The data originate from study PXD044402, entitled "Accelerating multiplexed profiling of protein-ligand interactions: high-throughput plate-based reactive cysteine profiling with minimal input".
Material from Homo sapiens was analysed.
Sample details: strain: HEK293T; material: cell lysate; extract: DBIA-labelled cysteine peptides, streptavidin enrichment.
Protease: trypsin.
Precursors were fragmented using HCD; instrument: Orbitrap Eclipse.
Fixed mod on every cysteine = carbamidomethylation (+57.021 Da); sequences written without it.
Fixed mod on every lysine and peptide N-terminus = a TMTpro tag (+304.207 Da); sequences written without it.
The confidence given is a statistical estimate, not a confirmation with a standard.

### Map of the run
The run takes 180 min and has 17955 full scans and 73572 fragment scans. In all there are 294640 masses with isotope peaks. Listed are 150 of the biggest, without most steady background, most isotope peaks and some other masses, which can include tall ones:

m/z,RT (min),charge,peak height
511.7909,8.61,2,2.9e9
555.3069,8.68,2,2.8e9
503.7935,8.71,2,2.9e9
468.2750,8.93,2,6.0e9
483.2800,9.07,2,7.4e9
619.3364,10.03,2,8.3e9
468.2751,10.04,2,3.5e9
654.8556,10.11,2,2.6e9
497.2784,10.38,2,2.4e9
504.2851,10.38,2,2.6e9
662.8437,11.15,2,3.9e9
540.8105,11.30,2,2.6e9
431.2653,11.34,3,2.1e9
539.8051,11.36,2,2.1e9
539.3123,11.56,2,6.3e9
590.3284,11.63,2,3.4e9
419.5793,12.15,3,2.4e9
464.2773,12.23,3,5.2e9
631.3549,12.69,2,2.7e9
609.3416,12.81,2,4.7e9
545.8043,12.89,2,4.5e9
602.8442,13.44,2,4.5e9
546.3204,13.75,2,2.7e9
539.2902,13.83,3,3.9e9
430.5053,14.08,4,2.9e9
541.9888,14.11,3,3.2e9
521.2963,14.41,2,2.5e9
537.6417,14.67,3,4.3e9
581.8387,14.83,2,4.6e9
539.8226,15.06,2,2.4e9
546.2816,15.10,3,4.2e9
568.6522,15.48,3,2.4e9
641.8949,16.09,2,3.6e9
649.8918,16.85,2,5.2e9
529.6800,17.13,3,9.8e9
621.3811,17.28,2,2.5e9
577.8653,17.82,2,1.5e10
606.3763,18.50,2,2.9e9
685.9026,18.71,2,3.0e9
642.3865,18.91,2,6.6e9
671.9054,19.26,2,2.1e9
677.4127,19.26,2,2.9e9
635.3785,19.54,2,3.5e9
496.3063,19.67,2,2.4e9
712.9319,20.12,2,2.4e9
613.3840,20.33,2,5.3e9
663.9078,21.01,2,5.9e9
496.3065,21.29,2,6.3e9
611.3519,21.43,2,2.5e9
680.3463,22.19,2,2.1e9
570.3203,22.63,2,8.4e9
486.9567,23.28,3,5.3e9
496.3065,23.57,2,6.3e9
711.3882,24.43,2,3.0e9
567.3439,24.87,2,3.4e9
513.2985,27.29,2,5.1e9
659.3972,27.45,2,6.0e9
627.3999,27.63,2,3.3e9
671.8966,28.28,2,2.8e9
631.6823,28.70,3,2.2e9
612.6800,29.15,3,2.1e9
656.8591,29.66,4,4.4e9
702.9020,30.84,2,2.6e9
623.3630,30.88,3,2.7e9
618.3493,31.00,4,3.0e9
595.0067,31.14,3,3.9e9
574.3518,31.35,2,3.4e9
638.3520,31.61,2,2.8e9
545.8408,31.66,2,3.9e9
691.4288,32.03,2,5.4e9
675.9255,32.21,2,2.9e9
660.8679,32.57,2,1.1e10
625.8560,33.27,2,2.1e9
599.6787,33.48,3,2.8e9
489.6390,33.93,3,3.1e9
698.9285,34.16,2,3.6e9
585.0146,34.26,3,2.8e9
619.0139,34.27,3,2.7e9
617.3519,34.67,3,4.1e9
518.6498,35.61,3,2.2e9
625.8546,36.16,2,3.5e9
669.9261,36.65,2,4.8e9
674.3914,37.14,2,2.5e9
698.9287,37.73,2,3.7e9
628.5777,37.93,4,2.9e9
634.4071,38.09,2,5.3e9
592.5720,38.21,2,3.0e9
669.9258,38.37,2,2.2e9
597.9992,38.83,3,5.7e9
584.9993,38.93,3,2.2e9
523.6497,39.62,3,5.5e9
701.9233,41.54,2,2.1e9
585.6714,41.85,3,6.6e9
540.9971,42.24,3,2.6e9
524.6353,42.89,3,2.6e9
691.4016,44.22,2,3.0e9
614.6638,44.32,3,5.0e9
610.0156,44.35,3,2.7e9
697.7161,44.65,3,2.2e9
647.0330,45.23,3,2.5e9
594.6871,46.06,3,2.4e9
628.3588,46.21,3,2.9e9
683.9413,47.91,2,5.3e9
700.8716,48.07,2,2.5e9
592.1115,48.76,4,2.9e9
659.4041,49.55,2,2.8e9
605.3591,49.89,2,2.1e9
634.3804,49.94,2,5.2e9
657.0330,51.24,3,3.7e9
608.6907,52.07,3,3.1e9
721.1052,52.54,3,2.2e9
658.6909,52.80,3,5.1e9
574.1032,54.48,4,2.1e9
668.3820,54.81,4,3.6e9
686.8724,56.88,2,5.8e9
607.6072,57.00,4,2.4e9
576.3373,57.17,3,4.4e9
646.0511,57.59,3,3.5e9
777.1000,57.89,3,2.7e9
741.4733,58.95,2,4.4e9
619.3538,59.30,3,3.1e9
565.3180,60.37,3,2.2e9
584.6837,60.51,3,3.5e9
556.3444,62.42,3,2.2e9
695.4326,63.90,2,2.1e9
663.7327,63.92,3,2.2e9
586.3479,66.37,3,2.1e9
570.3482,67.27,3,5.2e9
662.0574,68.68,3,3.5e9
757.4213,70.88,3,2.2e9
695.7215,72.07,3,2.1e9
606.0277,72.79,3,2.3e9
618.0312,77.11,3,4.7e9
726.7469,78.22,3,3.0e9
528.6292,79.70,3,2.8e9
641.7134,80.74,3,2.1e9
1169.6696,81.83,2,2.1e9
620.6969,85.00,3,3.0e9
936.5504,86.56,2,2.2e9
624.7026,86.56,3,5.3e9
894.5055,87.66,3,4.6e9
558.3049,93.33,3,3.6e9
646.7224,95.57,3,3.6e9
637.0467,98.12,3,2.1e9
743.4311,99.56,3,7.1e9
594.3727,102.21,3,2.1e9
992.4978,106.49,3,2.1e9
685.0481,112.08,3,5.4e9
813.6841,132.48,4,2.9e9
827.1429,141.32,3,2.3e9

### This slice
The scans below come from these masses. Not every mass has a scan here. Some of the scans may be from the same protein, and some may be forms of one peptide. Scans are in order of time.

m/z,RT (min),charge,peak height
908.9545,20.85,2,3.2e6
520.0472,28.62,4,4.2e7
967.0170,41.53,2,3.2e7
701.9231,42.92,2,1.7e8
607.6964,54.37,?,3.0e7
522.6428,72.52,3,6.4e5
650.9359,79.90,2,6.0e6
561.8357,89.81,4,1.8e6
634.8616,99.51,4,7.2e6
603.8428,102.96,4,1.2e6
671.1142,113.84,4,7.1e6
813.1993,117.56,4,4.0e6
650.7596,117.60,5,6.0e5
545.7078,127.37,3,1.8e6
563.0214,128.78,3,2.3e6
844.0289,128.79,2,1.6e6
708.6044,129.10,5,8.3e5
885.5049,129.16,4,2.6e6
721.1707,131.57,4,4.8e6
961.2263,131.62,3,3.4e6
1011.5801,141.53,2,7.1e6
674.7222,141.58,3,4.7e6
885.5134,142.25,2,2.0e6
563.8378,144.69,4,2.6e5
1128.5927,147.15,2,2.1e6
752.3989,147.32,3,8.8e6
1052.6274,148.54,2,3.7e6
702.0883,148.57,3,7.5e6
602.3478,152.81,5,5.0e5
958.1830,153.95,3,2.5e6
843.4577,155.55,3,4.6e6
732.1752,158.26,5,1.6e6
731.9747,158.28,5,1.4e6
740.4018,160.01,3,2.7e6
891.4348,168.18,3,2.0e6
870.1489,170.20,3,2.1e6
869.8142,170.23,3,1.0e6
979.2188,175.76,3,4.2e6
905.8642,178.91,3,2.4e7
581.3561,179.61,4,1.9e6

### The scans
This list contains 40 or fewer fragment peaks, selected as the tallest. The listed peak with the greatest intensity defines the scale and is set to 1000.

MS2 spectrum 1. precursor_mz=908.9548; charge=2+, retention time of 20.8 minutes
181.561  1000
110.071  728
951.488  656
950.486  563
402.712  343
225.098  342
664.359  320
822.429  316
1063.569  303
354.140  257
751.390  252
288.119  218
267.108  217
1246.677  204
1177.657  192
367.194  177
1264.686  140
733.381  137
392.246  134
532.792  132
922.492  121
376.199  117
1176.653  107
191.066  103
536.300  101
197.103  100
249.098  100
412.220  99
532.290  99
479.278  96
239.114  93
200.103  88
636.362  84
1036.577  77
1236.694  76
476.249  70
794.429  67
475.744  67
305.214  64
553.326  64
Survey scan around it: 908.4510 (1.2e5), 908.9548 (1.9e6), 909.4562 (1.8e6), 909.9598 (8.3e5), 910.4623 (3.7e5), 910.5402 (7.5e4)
Interpreted peaks:
mz,ion
191.066,y2 +GD
288.119,y3 +P
392.246,b1 +S
479.278,b2 +S
536.300,b3 +G
664.359,b4 +Q
751.390,b5 +S
822.429,b6 +A
950.486,b7 +Q
1063.569,b8 +L
1176.653,b9 +L
733.381,b5-H2O
636.362,a4
794.429,a6
922.492,a7
197.103,internal-SH-CO
200.103,internal-AQ
225.098,internal-SH
239.114,internal-HE-CO
249.098,internal-HE-H2O
267.108,internal-HE
354.140,internal-SHE
110.071,immonium H
305.214,tag ion
951.488,b7 iso1
Ranking:
* SSGQSAQLLSHEPGD (prob. 99%)

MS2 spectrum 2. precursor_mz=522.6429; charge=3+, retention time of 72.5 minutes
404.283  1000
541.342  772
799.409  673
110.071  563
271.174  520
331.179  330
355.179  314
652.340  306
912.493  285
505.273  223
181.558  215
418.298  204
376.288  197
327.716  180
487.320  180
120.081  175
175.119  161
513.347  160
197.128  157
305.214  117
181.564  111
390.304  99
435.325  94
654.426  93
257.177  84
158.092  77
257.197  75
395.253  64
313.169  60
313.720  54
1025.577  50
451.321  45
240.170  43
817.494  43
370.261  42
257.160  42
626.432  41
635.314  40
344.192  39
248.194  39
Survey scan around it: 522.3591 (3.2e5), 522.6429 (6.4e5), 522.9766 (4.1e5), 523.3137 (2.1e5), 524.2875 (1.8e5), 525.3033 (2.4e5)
Interpreted peaks:
mz,ion
175.119,y1 +R
505.273,y5
652.340,y6 +F
799.409,y7 +F
912.493,y8 +I
1025.577,y9 +L
404.283,b1 +V
541.342,b2 +H
271.174,b2^2
654.426,b3 +L
327.716,b3^2
158.092,y1-NH3
257.160,y2-NH3
344.192,y3-NH3
635.314,y6-NH3
376.288,a1
513.347,a2
626.432,a3
110.071,immonium H
120.081,immonium F
305.214,tag ion
Ranking:
* VHLIFFGSSVR (prob. 99%)

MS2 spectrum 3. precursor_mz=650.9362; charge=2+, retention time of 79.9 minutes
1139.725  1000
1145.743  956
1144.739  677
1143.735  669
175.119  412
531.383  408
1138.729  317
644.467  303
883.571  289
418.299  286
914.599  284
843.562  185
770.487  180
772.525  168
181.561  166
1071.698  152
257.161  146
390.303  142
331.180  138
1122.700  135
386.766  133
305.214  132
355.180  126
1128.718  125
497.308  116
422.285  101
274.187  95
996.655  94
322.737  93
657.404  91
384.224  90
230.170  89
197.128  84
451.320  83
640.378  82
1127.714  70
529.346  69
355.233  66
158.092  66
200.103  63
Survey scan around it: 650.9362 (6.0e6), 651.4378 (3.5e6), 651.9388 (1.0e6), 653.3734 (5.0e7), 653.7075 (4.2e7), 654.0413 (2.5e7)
Interpreted peaks:
mz,ion
175.119,y1 +R
274.187,y2 +V
529.346,y5 +AAI
657.404,y6 +Q
770.487,y7 +I
883.571,y8 +L
418.299,b1 +L
531.383,b2 +L
644.467,b3 +I
772.525,b4 +Q
843.562,b5 +A
914.599,b6 +A
158.092,y1-NH3
257.161,y2-NH3
640.378,y6-NH3
390.303,a1
355.233,internal-LIQ
384.224,internal-IQAA
305.214,tag ion
Ranking:
* LLIQAAIVR (prob. 99%)

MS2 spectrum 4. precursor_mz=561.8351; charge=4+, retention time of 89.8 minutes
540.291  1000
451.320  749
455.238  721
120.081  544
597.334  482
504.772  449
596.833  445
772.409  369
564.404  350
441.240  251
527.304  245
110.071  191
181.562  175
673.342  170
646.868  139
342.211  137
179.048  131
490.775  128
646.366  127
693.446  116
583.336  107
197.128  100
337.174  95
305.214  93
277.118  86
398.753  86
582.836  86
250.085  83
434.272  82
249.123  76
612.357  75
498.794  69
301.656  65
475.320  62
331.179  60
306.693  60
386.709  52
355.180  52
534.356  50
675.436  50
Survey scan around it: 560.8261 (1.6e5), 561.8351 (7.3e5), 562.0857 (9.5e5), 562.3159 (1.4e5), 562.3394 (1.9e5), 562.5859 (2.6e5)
Interpreted peaks:
mz,ion
451.320,y1 +K
564.404,y2 +L
693.446,y3 +E
301.656,b2^2 +CH
673.342,b3 +A
337.174,b3^2
772.409,b4 +V
386.709,b4^2
455.238,b5^2 +H
504.772,b6^2 +V
540.291,b7^2 +A
596.833,b8^2 +L
646.366,b9^2 +V
675.436,y3-H2O
249.123,internal-FE-CO
277.118,internal-FE
110.071,immonium H
120.081,immonium F
305.214,tag ion
597.334,b8^2 iso1
646.868,b9^2 iso1
Ranking:
* CHAVHVALVLFELK (prob. 99%)

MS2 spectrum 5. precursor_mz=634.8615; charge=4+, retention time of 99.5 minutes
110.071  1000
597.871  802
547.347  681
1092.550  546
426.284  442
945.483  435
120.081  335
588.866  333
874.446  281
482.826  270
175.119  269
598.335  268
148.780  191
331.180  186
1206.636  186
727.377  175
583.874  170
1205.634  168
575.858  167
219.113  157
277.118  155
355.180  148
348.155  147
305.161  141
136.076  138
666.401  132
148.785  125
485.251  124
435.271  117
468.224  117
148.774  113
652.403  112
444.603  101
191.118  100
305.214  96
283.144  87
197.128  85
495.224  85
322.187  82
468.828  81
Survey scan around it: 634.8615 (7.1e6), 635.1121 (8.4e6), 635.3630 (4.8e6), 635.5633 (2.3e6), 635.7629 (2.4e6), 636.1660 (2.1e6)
Interpreted peaks:
mz,ion
175.119,y1 +R
322.187,y2 +F
485.251,y3 +Y
598.335,y4 +I
727.377,y5 +E
874.446,y6 +F
945.483,y7 +A
1092.550,y8 +F
1205.634,y9 +L
426.284,b2^2 +NK
482.826,b3^2 +I
547.347,b4^2 +E
597.871,b5^2 +T
666.401,b6^2 +H
444.603,b6^3
305.161,y2-NH3
468.224,y3-NH3
588.866,b5-H2O^2
191.118,internal-FA-CO
219.113,internal-FA
277.118,internal-FE
348.155,internal-AFE
495.224,internal-FAFE
110.071,immonium H
120.081,immonium F
136.076,immonium Y
305.214,tag ion
1206.636,y9 iso1
Ranking:
* NKIETHLFAFEIYFR (prob. 99%)

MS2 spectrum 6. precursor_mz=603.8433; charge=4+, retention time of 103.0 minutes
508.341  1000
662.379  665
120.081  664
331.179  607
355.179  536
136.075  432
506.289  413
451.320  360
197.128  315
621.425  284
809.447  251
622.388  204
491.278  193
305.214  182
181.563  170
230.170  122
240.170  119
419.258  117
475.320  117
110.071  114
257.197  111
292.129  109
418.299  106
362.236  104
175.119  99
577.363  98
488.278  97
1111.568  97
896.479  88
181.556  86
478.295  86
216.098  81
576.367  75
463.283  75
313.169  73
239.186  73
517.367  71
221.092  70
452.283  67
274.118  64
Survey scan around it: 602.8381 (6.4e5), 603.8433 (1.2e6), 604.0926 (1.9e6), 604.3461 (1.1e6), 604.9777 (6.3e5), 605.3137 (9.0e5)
Interpreted peaks:
mz,ion
451.320,y1 +K
508.341,y2 +G
621.425,y3 +L
419.258,b1 +N
506.289,b2 +S
662.379,b4 +VG
809.447,b5 +F
896.479,b6 +S
1111.568,b8 +SQ
488.278,b2-H2O
478.295,a2
577.363,a3
216.098,internal-SQ
221.092,internal-YG
274.118,internal-GFS-H2O
292.129,internal-GFS
120.081,immonium F
136.075,immonium Y
305.214,tag ion
Ranking:
* NSVGFSSQLYGYALLGK (prob. 99%)

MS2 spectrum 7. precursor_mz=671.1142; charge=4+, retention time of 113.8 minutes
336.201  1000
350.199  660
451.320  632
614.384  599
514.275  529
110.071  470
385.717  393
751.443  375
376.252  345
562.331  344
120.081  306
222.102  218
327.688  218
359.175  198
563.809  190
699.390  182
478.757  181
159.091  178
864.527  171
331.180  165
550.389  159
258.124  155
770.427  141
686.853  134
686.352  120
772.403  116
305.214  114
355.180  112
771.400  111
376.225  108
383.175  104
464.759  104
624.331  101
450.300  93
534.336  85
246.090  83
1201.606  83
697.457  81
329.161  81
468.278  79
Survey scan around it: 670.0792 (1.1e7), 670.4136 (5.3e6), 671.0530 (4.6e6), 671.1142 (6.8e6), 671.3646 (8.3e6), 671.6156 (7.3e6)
Interpreted peaks:
mz,ion
451.320,y1 +K
614.384,y2 +Y
751.443,y3 +H
376.225,y3^2
864.527,y4 +L
376.252,b1 +A
562.331,b2 +W
699.390,b3 +H
350.199,b3^2
770.427,b4 +A
385.717,b4^2
478.757,b5^2 +W
514.275,b6^2 +A
563.809,b7^2 +V
686.352,b9^2 +MN
534.336,a2
246.090,internal-MN
258.124,internal-AW
329.161,internal-AWA
110.071,immonium H
120.081,immonium F
159.091,immonium W
305.214,tag ion
686.853,b9^2 iso1
Ranking:
* AWHAWAVMNFEAVLHYK (prob. 99%)

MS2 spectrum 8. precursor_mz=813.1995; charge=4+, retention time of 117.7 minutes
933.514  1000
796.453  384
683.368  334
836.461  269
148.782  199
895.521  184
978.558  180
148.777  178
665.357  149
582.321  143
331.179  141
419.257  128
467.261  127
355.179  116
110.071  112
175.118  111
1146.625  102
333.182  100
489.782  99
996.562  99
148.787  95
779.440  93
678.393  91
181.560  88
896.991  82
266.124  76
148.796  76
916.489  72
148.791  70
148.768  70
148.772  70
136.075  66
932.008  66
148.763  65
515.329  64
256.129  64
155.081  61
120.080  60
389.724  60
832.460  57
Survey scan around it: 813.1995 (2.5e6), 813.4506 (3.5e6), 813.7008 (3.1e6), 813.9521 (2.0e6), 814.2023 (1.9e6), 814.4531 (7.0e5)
Interpreted peaks:
mz,ion
175.118,y1 +R
515.329,y4 +QLV
678.393,y5 +Y
779.440,y6 +T
836.461,y7 +G
933.514,y8 +P
467.261,y8^2
1146.625,y11 +GGV
419.257,b1 +N
582.321,b2 +Y
683.368,b3 +T
796.453,b4 +L
895.521,b5 +V
996.562,b6 +T
832.460,b12^2
932.008,b14^2 +QA
916.489,y8-NH3
665.357,b3-H2O
978.558,b6-H2O
155.081,internal-PG
256.129,internal-PGT
266.124,internal-HQ
110.071,immonium H
120.080,immonium F
136.075,immonium Y
Ranking:
* NYTLVTVFGNLHQAQLGGVPGTYQLVR (prob. 99%)

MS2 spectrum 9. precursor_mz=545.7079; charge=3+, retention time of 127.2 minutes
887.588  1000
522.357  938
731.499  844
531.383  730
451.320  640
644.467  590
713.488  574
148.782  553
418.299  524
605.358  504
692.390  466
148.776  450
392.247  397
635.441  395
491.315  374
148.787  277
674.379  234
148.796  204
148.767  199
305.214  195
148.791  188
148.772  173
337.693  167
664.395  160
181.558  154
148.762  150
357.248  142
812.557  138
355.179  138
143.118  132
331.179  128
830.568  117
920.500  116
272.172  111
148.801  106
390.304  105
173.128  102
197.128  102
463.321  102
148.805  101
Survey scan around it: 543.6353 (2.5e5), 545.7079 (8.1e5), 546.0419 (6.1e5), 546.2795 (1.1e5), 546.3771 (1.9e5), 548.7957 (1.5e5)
Interpreted peaks:
mz,ion
451.320,y1 +K
522.357,y2 +A
635.441,y3 +L
418.299,b1 +L
531.383,b2 +L
644.467,b3 +L
731.499,b4 +S
830.568,b5 +V
887.588,b6 +G
713.488,b4-H2O
812.557,b5-H2O
390.304,a1
305.214,tag ion
Ranking:
* LLLSVGILAK (prob. 99%)

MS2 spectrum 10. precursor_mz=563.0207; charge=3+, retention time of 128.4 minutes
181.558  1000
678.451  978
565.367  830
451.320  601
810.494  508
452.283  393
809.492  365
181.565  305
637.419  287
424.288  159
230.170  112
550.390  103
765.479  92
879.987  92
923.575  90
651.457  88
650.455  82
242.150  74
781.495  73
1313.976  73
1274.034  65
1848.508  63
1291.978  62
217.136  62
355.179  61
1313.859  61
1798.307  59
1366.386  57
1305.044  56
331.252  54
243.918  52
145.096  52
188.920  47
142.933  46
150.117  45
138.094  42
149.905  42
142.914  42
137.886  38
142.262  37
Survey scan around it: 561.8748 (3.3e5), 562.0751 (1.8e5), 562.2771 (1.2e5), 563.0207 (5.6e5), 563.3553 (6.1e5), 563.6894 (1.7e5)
Interpreted peaks:
mz,ion
451.320,y1 +K
550.390,y2 +V
637.419,y3 +S
765.479,y4 +Q
452.283,b1 +F
565.367,b2 +L
678.451,b3 +L
809.492,b4 +M
424.288,a1
650.455,a3
781.495,a4
242.150,internal-LQ
Ranking:
* FLLMLQSVK (prob. 99%)

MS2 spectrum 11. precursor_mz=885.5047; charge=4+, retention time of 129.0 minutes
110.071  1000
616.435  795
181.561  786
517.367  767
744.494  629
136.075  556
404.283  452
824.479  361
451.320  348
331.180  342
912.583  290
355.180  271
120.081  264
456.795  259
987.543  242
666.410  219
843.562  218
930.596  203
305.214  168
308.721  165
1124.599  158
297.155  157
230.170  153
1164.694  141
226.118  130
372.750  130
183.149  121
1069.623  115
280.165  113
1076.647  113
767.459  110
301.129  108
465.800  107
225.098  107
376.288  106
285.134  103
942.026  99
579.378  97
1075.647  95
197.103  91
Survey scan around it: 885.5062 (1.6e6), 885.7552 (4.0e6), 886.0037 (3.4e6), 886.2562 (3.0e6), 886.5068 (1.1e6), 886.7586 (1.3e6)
Interpreted peaks:
mz,ion
451.320,y1 +K
579.378,y2 +Q
666.410,y3 +S
767.459,y4 +T
824.479,y5 +G
987.543,y6 +Y
1124.599,y7 +H
404.283,b1 +V
517.367,b2 +L
616.435,b3 +V
744.494,b4 +Q
843.562,b5 +V
930.596,b6 +S
1164.694,b8 +YA
912.583,b6-H2O
1075.647,b7-H2O
376.288,a1
197.103,internal-SH-CO
225.098,internal-SH
285.134,internal-FH
301.129,internal-HY
110.071,immonium H
120.081,immonium F
136.075,immonium Y
305.214,tag ion
1076.647,b7-H2O iso1
Ranking:
* VLVQVSYAIGVSHPLSISIFHYGTSQK (prob. 99%)

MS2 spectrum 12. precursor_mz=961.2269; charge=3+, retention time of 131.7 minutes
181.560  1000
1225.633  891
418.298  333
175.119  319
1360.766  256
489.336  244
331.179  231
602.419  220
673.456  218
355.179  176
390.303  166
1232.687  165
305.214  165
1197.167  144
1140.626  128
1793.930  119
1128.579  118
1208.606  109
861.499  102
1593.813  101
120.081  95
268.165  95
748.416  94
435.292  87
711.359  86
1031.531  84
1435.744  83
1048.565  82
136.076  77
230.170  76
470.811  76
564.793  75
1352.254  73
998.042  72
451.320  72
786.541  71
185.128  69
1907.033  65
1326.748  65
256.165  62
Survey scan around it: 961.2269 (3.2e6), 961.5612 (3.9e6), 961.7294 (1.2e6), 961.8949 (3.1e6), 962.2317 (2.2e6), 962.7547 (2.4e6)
Interpreted peaks:
mz,ion
175.119,y1 +R
1031.531,y11
1128.579,y12 +P
564.793,y12^2
1225.633,y13 +P
998.042,y21^2
1048.565,y22^2 +T
1140.626,y24^2 +AL
1197.167,y25^2 +L
1232.687,y26^2 +A
418.298,b1 +I
489.336,b2 +A
602.419,b3 +L
673.456,b4 +A
786.541,b5 +L
1208.606,y13-NH3
1435.744,y15-NH3
1593.813,y17-NH3
1793.930,y19-NH3
390.303,a1
185.128,internal-AL
256.165,internal-ALA
305.214,tag ion
Ranking:
* IALALTAISLGTARPPPSMSAAGLAAR (prob. 90%)

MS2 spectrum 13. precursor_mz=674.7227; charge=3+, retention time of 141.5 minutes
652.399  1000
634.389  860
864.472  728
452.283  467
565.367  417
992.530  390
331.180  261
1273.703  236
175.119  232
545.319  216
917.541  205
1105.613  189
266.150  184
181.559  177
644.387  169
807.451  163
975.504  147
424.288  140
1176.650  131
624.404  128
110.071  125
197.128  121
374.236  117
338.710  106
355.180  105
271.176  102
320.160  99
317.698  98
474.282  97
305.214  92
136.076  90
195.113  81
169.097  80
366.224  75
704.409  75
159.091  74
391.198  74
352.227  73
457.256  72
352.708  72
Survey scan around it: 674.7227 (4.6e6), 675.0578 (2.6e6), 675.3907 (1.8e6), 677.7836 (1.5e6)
Interpreted peaks:
mz,ion
175.119,y1 +R
474.282,y3 +WL
545.319,y4 +A
644.387,y5 +V
807.451,y6 +Y
864.472,y7 +G
992.530,y8 +Q
1105.613,y9 +L
1176.650,y10 +A
1273.703,y11 +P
452.283,b1 +F
565.367,b2 +L
652.399,b3 +S
917.541,b6 +PPA
271.176,y2-NH3
457.256,y3-NH3
975.504,y8-NH3
634.389,b3-H2O
424.288,a1
624.404,a3
169.097,internal-PA
195.113,internal-PP
266.150,internal-PPA
320.160,internal-GYV
391.198,internal-GYVA
136.076,immonium Y
159.091,immonium W
305.214,tag ion
Ranking:
* FLSPPALQGYVAWLR (prob. 99%)

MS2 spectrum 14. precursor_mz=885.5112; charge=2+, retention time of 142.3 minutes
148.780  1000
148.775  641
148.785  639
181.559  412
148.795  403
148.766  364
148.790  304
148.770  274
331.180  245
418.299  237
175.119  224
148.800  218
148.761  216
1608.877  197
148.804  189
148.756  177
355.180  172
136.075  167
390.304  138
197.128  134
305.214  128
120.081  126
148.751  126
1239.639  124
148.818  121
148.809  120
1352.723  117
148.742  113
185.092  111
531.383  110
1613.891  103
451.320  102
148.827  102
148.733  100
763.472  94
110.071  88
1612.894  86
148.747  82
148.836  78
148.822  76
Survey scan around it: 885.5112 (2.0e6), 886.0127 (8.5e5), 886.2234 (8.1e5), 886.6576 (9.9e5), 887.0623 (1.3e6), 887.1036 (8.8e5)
Interpreted peaks:
mz,ion
175.119,y1 +R
1239.639,y11
1352.723,y12 +I
418.299,b1 +L
531.383,b2 +I
763.472,b4 +MT
390.304,a1
120.081,immonium F
305.214,tag ion
Ranking:
* LIMTLAFTTLGER (prob. 90%)

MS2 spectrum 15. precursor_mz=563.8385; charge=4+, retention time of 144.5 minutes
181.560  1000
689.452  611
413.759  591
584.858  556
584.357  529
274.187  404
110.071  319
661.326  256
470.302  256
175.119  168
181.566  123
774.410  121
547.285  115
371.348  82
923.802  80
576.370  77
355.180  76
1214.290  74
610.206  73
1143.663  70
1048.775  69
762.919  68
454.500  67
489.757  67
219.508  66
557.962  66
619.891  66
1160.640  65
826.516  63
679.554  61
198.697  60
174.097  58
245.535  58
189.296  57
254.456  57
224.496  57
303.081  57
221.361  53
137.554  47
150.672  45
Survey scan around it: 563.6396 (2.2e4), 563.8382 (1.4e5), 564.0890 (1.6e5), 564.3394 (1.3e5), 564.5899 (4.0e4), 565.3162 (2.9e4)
Interpreted peaks:
mz,ion
175.119,y1 +R
274.187,y2 +V
547.285,y5 +GTD
661.326,y6 +N
774.410,y7 +L
576.370,b3 +ISA
689.452,b4 +I
826.516,b5 +H
413.759,b5^2
470.302,b6^2 +I
584.357,b8^2 +LD
110.071,immonium H
584.858,b8^2 iso1
Ranking:
* ISAIHILDVLVLNGTDVR (prob. 99%)

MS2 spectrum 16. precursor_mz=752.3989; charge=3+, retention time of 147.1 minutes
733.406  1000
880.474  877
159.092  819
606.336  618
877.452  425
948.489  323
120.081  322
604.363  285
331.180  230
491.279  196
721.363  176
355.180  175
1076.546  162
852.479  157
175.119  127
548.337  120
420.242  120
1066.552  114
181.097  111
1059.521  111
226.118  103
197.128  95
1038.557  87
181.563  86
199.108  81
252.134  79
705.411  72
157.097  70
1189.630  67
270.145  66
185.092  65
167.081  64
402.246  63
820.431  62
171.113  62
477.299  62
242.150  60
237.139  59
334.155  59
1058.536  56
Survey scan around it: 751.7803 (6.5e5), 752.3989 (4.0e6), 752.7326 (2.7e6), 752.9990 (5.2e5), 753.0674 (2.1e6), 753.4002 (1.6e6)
Interpreted peaks:
mz,ion
175.119,y1 +R
402.246,y3 +QV
606.336,y5 +GF
721.363,y6 +D
820.431,y7 +V
877.452,y8 +G
948.489,y9 +A
1076.546,y10 +Q
1189.630,y11 +L
420.242,b1 +D
491.279,b2 +A
604.363,b3 +L
733.406,b4 +E
880.474,b5 +F
1066.552,b6 +W
1058.536,y10-H2O
1059.521,y10-NH3
705.411,a4
852.479,a5
1038.557,a6
157.097,internal-GV
242.150,internal-LQ
334.155,internal-FW
120.081,immonium F
159.092,immonium W
Ranking:
* DALEFWLQAGVDGFQVR (prob. 99%)

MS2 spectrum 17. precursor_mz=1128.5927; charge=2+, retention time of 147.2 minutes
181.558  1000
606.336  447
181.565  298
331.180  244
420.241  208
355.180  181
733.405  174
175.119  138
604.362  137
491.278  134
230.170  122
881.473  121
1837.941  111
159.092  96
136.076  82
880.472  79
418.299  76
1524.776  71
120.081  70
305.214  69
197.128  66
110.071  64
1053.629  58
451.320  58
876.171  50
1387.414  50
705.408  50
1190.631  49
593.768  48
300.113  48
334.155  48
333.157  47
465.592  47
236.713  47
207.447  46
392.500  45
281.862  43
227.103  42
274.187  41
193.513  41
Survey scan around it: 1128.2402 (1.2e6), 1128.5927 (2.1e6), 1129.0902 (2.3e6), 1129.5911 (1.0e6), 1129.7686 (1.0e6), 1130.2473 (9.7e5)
Interpreted peaks:
mz,ion
175.119,y1 +R
274.187,y2 +V
606.336,y5 +GFQ
420.241,b1 +D
491.278,b2 +A
604.362,b3 +L
733.405,b4 +E
880.472,b5 +F
705.408,a4
333.157,internal-GFQ
120.081,immonium F
159.092,immonium W
305.214,tag ion
881.473,b5 iso1
Ranking:
* DALEFWLQAGVDGFQVR picked at isotope +1 (prob. 90%)
* DALEFWLQ(deam)AGVDGFQVR (prob. 10%)

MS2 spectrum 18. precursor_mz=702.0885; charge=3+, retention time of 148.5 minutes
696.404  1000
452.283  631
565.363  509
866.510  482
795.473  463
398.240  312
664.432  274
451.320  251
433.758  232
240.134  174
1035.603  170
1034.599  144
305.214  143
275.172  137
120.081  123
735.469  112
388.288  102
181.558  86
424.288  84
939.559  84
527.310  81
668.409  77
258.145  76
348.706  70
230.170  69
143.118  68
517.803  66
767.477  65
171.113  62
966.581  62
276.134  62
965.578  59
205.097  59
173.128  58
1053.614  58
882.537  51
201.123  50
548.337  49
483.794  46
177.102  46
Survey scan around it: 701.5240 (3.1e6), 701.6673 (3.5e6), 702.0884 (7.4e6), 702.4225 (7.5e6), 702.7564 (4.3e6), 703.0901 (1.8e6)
Interpreted peaks:
mz,ion
451.320,y1 +K
565.363,y2 +N
664.432,y3 +V
735.469,y4 +A
882.537,y5 +F
939.559,y6 +G
452.283,b1 +F
696.404,b3 +PF
795.473,b4 +V
866.510,b5 +A
965.578,b6 +V
548.337,y2-NH3
1034.599,b7-H2O
424.288,a1
668.409,a3
767.477,a4
143.118,internal-VA-CO
171.113,internal-VA
173.128,internal-SI-CO
177.102,internal-GF-CO
201.123,internal-SI
205.097,internal-GF
240.134,internal-AVS-H2O
258.145,internal-AVS
276.134,internal-GFA
120.081,immonium F
305.214,tag ion
966.581,b6 iso1
1035.603,b7-H2O iso1
Ranking:
* FPFVAVSIGFAVNK (prob. 99%)

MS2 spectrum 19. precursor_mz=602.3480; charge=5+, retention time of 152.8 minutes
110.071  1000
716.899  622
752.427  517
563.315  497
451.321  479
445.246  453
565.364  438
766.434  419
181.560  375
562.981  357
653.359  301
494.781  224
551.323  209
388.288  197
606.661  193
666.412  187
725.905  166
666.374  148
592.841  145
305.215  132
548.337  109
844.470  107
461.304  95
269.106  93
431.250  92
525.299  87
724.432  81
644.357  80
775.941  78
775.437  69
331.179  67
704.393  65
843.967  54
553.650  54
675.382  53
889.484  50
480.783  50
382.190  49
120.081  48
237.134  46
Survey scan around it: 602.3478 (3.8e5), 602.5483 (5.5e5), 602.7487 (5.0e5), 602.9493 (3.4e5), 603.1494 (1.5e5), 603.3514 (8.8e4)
Interpreted peaks:
mz,ion
451.321,y1 +K
565.364,y2 +N
666.412,y3 +T
525.299,b2 +GY
653.359,b3 +Q
752.427,b4 +V
889.484,b5 +H
445.246,b5^2
494.781,b6^2 +V
551.323,b7^2 +L
675.382,b9^2 +TF
725.905,b10^2 +T
775.437,b11^2 +V
843.967,b12^2 +H
562.981,b12^3
606.661,b13^3 +M
644.357,b14^3 +L
548.337,y2-NH3
592.841,b8-H2O^2
666.374,b9-H2O^2
716.899,b10-H2O^2
766.434,b11-H2O^2
724.432,a4
237.134,internal-VH
269.106,internal-HM
382.190,internal-HML
110.071,immonium H
120.081,immonium F
305.215,tag ion
563.315,b12^3 iso1
775.941,b11^2 iso1
844.470,b12^2 iso1
Ranking:
* GYQVHVLTFTVHMLLQGLTNK (prob. 99%)

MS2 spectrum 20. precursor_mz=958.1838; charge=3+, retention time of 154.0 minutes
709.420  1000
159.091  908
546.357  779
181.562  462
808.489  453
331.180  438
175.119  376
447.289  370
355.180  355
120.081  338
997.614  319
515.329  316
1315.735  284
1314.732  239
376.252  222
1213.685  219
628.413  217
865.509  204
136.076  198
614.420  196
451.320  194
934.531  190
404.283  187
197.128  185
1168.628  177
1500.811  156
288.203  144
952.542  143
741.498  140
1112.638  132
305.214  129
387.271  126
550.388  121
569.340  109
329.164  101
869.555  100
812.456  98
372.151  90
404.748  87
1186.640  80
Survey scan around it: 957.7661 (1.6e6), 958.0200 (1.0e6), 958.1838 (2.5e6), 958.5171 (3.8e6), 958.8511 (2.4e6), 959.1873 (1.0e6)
Interpreted peaks:
mz,ion
175.119,y1 +R
288.203,y2 +I
387.271,y3 +V
515.329,y4 +Q
628.413,y5 +I
741.498,y6 +L
869.555,y7 +Q
997.614,y8 +Q
1112.638,y9 +D
1213.685,y10 +T
1314.732,y11 +T
1500.811,y12 +W
376.252,b1 +A
447.289,b2 +A
546.357,b3 +V
709.420,b4 +Y
808.489,b5 +V
865.509,b6 +G
952.542,b7 +S
1186.640,b9 +FS
934.531,b7-H2O
1168.628,b9-H2O
372.151,internal-DQQ
120.081,immonium F
136.076,immonium Y
159.091,immonium W
305.214,tag ion
1315.735,y11 iso1
Ranking:
* AAVYVGSFSWWTTDQQLIQVIR (prob. 99%)

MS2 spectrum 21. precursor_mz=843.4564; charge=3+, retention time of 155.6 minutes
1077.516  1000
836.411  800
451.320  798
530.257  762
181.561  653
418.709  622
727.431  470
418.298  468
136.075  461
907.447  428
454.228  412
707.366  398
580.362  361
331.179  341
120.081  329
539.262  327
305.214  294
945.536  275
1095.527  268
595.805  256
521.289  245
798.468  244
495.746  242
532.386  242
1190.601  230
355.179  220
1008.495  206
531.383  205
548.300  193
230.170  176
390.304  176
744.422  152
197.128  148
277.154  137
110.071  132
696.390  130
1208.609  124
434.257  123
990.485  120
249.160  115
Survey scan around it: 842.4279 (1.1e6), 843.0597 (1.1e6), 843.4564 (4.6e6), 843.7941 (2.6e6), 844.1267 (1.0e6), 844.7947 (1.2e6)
Interpreted peaks:
mz,ion
451.320,y1 +K
580.362,y2 +E
727.431,y3 +F
798.468,y4 +A
945.536,y5 +F
521.289,b2 +SE
707.366,b3 +W
836.411,b4 +E
907.447,b5 +A
1008.495,b6 +T
1095.527,b7 +S
1208.609,b8 +I
990.485,b6-H2O
1077.516,b7-H2O
1190.601,b8-H2O
249.160,internal-IY-CO
277.154,internal-IY
120.081,immonium F
136.075,immonium Y
305.214,tag ion
Ranking:
* SEWEATSIYLVFAFEK (prob. 99%)

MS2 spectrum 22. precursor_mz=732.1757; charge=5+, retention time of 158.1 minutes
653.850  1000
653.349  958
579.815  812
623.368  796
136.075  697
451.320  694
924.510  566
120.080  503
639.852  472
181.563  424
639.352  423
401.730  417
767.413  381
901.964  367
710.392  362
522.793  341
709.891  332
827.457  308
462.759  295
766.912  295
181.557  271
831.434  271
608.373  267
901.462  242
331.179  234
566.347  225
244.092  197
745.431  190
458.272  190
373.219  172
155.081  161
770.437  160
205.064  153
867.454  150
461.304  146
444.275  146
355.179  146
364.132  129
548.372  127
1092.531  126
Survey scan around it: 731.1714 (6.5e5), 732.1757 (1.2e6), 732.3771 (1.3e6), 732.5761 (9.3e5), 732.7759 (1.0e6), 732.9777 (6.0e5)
Interpreted peaks:
mz,ion
451.320,y1 +K
566.347,y2 +D
623.368,y3 +G
770.437,y4 +F
827.457,y5 +G
924.510,y6 +P
462.759,y6^2
461.304,b2 +GV
608.373,b3 +F
745.431,b4 +H
373.219,b4^2
401.730,b5^2 +G
458.272,b6^2 +I
522.793,b7^2 +E
579.815,b8^2 +N
653.349,b9^2 +F
709.891,b10^2 +I
766.912,b11^2 +N
831.434,b12^2 +E
901.462,b14-H2O^2
1092.531,b17-NH3^2
155.081,internal-PG
205.064,internal-GM(ox)
244.092,internal-EN
120.080,immonium F
136.075,immonium Y
653.850,b9^2 iso1
710.392,b10^2 iso1
767.413,b11^2 iso1
901.964,b14-H2O^2 iso1
Ranking:
* GVFHGIENFINEASYMSILGM(ox)TPGFGDK picked at isotope +1 (prob. 55%)
* GVFHGIENFINEASYM(ox)SILGMTPGFGDK picked at isotope +1 (prob. 45%)

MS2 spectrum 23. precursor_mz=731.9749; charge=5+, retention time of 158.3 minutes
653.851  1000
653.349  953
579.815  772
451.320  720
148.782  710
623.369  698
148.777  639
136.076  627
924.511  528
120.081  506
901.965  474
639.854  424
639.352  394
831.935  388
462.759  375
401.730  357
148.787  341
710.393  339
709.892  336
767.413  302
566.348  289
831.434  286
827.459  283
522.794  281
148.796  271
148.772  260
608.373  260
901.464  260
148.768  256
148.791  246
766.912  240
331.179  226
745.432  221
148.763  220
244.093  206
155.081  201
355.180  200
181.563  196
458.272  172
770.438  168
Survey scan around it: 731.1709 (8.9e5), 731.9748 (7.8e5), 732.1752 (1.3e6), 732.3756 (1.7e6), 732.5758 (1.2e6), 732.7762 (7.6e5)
Interpreted peaks:
mz,ion
451.320,y1 +K
566.348,y2 +D
623.369,y3 +G
770.438,y4 +F
827.459,y5 +G
924.511,y6 +P
462.759,y6^2
608.373,b3 +GVF
745.432,b4 +H
401.730,b5^2 +G
458.272,b6^2 +I
522.794,b7^2 +E
579.815,b8^2 +N
653.349,b9^2 +F
709.892,b10^2 +I
766.912,b11^2 +N
831.434,b12^2 +E
901.464,b14-H2O^2
155.081,internal-PG
244.093,internal-EN
120.081,immonium F
136.076,immonium Y
653.851,b9^2 iso1
710.393,b10^2 iso1
767.413,b11^2 iso1
831.935,b12^2 iso1
901.965,b14-H2O^2 iso1
Ranking:
* GVFHGIENFINEASYMSILGM(ox)TPGFGDK (prob. 55%)
* GVFHGIENFINEASYM(ox)SILGMTPGFGDK (prob. 45%)

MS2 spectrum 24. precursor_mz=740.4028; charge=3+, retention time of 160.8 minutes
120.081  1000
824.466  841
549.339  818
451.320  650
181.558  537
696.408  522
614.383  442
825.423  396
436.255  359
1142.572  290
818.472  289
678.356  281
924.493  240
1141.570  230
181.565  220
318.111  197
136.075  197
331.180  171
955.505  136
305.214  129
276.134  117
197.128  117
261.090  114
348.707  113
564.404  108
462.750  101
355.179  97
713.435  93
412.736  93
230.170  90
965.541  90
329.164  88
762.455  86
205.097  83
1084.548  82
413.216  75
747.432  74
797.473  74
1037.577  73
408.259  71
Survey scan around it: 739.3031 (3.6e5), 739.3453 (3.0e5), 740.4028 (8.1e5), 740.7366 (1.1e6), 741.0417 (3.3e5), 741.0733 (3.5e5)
Interpreted peaks:
mz,ion
451.320,y1 +K
614.383,y2 +Y
818.472,y4 +GF
965.541,y5 +F
436.255,b1 +M
549.339,b2 +I
696.408,b3 +F
824.466,b4 +Q
955.505,b5 +M
1084.548,b6 +E
1141.570,b7 +G
408.259,a1
205.097,internal-FG
261.090,internal-ME
276.134,internal-FQ
318.111,internal-MEG
120.081,immonium F
136.075,immonium Y
305.214,tag ion
1142.572,b7 iso1
Ranking:
* MIFQMEGLFGFYK (prob. 99%)

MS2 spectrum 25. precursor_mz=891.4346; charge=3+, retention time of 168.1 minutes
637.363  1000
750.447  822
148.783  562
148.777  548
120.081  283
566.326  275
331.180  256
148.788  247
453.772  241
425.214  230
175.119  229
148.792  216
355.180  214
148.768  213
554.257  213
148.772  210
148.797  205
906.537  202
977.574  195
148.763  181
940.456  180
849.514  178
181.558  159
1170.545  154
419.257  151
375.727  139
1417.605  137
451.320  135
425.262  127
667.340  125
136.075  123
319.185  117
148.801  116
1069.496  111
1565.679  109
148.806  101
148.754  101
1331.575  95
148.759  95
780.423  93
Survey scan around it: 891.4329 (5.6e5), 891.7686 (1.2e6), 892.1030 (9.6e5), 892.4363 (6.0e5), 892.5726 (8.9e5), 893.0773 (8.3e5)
Interpreted peaks:
mz,ion
175.119,y1 +R
425.214,y3 +SY
554.257,y4 +E
667.340,y5 +I
780.423,y6 +L
940.456,y7 +C
1069.496,y8 +E
1170.545,y9 +T
1417.605,y11 +SC
419.257,b1 +N
566.326,b2 +F
637.363,b3 +A
750.447,b4 +I
849.514,b5 +V
906.537,b6 +G
977.574,b7 +A
120.081,immonium F
136.075,immonium Y
Ranking:
* NFAIVGAMFSCTECLIESYR (prob. 99%)

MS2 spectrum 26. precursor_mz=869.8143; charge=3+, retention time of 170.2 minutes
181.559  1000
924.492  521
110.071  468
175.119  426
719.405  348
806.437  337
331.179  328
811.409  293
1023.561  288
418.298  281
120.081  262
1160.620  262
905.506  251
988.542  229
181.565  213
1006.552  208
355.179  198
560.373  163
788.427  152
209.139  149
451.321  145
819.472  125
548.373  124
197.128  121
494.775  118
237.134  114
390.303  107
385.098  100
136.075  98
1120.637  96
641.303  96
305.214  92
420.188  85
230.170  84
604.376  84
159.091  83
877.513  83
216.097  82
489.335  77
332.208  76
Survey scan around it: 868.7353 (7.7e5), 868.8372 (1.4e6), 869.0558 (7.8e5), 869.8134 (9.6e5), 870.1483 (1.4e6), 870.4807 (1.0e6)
Interpreted peaks:
mz,ion
175.119,y1 +R
641.303,y5
811.409,y7 +GI
924.492,y8 +I
1023.561,y9 +V
1160.620,y10 +H
418.298,b1 +I
604.376,b2 +W
719.405,b3 +D
806.437,b4 +S
905.506,b5 +V
1006.552,b6 +T
420.188,y3-NH3
788.427,b4-H2O
988.542,b6-H2O
390.303,a1
877.513,a5
209.139,internal-HV-CO
216.097,internal-NT
237.134,internal-HV
110.071,immonium H
120.081,immonium F
159.091,immonium W
305.214,tag ion
Ranking:
* IWDSVTLNTLHVIGIGFFDR (prob. 99%)

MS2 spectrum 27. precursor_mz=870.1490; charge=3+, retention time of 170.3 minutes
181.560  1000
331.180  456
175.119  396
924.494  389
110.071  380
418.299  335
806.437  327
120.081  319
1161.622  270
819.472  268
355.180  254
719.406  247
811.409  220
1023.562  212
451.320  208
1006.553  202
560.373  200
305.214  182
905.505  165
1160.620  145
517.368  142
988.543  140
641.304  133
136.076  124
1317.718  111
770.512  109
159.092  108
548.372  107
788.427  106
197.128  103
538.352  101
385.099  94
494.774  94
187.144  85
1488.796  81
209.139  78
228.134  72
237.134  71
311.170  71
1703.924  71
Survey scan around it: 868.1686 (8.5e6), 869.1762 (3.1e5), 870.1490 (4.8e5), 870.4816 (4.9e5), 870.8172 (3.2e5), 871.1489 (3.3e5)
Interpreted peaks:
mz,ion
175.119,y1 +R
641.304,y5
811.409,y7 +GI
924.494,y8 +I
1023.562,y9 +V
1160.620,y10 +H
1488.796,y13 +NTL
418.299,b1 +I
719.406,b3 +WD
806.437,b4 +S
905.505,b5 +V
1006.553,b6 +T
788.427,b4-H2O
988.543,b6-H2O
209.139,internal-HV-CO
228.134,internal-LN
237.134,internal-HV
110.071,immonium H
120.081,immonium F
159.092,immonium W
305.214,tag ion
1161.622,y10 iso1
Ranking:
* IWDSVTLNTLHVIGIGFFDR picked at isotope +1 (prob. 99%)

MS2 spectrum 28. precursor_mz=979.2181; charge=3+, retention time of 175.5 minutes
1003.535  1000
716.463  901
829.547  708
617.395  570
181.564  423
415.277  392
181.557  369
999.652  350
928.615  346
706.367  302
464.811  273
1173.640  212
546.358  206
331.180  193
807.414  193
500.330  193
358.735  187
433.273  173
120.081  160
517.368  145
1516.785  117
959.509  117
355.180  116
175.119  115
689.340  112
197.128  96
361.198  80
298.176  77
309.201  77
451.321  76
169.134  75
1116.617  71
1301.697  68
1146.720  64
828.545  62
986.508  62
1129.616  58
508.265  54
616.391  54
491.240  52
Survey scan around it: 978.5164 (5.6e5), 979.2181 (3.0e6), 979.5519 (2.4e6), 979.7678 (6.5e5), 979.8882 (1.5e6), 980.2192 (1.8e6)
Interpreted peaks:
mz,ion
175.119,y1 +R
361.198,y2 +W
508.265,y3 +F
706.367,y5 +PT
807.414,y6 +T
1003.535,y8 +PV
1116.617,y9 +L
1173.640,y10 +G
1301.697,y11 +Q
1516.785,y13 +TN
433.273,b1 +Q
546.358,b2 +L
617.395,b3 +A
716.463,b4 +V
829.547,b5 +L
928.615,b6 +V
999.652,b7 +A
1146.720,b8 +F
491.240,y3-NH3
689.340,y5-NH3
986.508,y8-NH3
169.134,internal-PV-CO
197.128,internal-PV
298.176,internal-PVT
120.081,immonium F
Ranking:
* QLAVLVAFSSVTNQGLPVTPTFWR (prob. 99%)

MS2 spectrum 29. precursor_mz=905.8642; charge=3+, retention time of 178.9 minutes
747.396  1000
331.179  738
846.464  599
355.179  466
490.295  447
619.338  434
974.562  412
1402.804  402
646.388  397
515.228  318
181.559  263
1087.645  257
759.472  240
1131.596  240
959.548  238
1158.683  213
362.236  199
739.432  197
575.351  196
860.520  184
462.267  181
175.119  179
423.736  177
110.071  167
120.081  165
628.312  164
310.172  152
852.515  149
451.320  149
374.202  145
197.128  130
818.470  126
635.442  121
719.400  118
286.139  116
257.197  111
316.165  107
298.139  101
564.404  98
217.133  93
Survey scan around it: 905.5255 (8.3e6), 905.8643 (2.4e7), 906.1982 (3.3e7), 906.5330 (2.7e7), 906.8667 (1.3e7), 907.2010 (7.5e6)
Interpreted peaks:
mz,ion
451.320,y1 +K
564.404,y2 +L
635.442,y3 +A
739.432,b4
852.515,b5 +L
110.071,immonium H
120.081,immonium F
Ranking:
* SLYALFSQFGHVVDIVALK (prob. 90%)

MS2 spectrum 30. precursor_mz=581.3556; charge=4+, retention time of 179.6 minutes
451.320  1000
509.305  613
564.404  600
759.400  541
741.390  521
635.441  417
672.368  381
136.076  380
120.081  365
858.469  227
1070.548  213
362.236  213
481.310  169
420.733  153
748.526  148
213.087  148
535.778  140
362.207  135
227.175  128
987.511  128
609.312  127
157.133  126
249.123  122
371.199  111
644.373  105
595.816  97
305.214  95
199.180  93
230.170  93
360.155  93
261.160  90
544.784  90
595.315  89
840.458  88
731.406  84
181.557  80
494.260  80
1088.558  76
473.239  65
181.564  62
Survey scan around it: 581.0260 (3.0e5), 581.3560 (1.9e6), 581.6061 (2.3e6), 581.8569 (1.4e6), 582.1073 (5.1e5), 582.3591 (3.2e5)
Interpreted peaks:
mz,ion
451.320,y1 +K
564.404,y2 +L
635.441,y3 +A
748.526,y4 +L
362.236,b1 +G
509.305,b2 +F
672.368,b3 +Y
759.400,b4 +S
858.469,b5 +V
987.511,b6 +E
1088.558,b7 +T
741.390,b4-H2O
840.458,b5-H2O
1070.548,b7-H2O
481.310,a2
644.373,a3
731.406,a4
199.180,internal-LL-CO
227.175,internal-LL
249.123,internal-TF
261.160,internal-FL
362.207,internal-TFL
120.081,immonium F
136.076,immonium Y
305.214,tag ion
Ranking:
* GFYSVETFLLLLALK (prob. 99%)

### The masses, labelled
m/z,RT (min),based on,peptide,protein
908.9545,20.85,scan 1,SSGQSAQLLSHEPGD,NUP93
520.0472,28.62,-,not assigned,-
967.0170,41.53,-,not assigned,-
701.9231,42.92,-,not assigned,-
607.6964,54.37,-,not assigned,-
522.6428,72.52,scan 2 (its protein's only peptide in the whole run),VHLIFFGSSVR,CTC1 (rests on one peptide)
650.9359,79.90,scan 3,LLIQAAIVR,CUL1
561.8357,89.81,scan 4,CHAVHVALVLFELK,NUP93
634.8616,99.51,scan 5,NKIETHLFAFEIYFR,NAA15
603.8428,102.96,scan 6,NSVGFSSQLYGYALLGK,MRPS27
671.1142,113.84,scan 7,AWHAWAVMNFEAVLHYK,MTOR
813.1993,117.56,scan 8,NYTLVTVFGNLHQAQLGGVPGTYQLVR,NUP93
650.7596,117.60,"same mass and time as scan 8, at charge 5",NYTLVTVFGNLHQAQLGGVPGTYQLVR,NUP93
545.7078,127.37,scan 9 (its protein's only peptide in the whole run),LLLSVGILAK,SLC35A1 (rests on one peptide)
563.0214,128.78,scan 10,FLLMLQSVK,NAA15 (or a close relative)
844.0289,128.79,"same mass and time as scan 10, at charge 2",FLLMLQSVK,NAA15 (or a close relative)
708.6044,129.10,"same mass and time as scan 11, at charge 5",VLVQVSYAIGVSHPLSISIFHYGTSQK,MAT2A
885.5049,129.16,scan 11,VLVQVSYAIGVSHPLSISIFHYGTSQK,MAT2A
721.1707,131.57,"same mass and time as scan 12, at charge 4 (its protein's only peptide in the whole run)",IALALTAISLGTARPPPSMSAAGLAAR,SRRM2 (rests on one peptide)
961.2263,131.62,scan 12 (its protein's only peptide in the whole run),IALALTAISLGTARPPPSMSAAGLAAR,SRRM2 (rests on one peptide)
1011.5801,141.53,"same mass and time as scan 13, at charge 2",FLSPPALQGYVAWLR,MYBBP1A
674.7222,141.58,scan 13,FLSPPALQGYVAWLR,MYBBP1A
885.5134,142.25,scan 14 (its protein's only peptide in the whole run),LIMTLAFTTLGER,SCARB1 (rests on one peptide)
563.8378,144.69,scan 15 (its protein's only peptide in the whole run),ISAIHILDVLVLNGTDVR,CMTR1 (rests on one peptide)
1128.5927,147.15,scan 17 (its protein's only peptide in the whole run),DALEFWLQAGVDGFQVR picked at isotope +1,SLC3A2 (rests on one peptide)
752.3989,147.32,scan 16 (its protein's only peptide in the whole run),DALEFWLQAGVDGFQVR,SLC3A2 (rests on one peptide)
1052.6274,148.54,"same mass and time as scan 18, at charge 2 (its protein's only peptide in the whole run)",FPFVAVSIGFAVNK,IMPA1 (rests on one peptide)
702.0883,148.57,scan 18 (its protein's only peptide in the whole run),FPFVAVSIGFAVNK,IMPA1 (rests on one peptide)
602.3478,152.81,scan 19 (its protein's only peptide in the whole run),GYQVHVLTFTVHMLLQGLTNK,UTP20 (rests on one peptide)
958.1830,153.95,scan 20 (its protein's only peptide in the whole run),AAVYVGSFSWWTTDQQLIQVIR,CPSF7 (rests on one peptide)
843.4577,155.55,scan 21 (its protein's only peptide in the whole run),SEWEATSIYLVFAFEK,RNMT (rests on one peptide)
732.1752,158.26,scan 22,GVFHGIENFINEASYMSILGM(ox)TPGFGDK picked at isotope +1 (site uncertain),GLUD1
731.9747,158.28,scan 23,GVFHGIENFINEASYMSILGM(ox)TPGFGDK (site uncertain),GLUD1
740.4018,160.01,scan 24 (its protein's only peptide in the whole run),MIFQMEGLFGFYK,SLC25A21 (rests on one peptide)
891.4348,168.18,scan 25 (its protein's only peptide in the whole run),NFAIVGAMFSCTECLIESYR,TIMM22 (rests on one peptide)
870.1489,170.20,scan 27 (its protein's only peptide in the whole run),IWDSVTLNTLHVIGIGFFDR picked at isotope +1,EML1 (rests on one peptide)
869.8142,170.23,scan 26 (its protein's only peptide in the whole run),IWDSVTLNTLHVIGIGFFDR,EML1 (rests on one peptide)
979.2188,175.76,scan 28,QLAVLVAFSSVTNQGLPVTPTFWR,MYBBP1A
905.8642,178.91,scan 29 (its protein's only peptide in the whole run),SLYALFSQFGHVVDIVALK,SNRPB2 (rests on one peptide)
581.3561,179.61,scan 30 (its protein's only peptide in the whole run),GFYSVETFLLLLALK,PPP4C (rests on one peptide)

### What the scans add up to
- Scans 1, 4 and 8: 3 peptides of Nuclear pore complex protein Nup93 (NUP93, Q8N1F7). These scans cover residues 268-294, 487-500 and 505-519 of its 819 residues.
- Scans 5 and 10: 2 peptides of N-alpha-acetyltransferase 15, NatA auxiliary subunit (NAA15, Q9BXJ9). These scans cover residues 670-684 and 688-696 of its 866 residues. 1 of the peptides could also come from a close relative.
- Scans 13 and 28: 2 peptides of Myb-binding protein 1A (MYBBP1A, Q9BQG0). These scans cover residues 370-393 and 397-411 of its 1328 residues.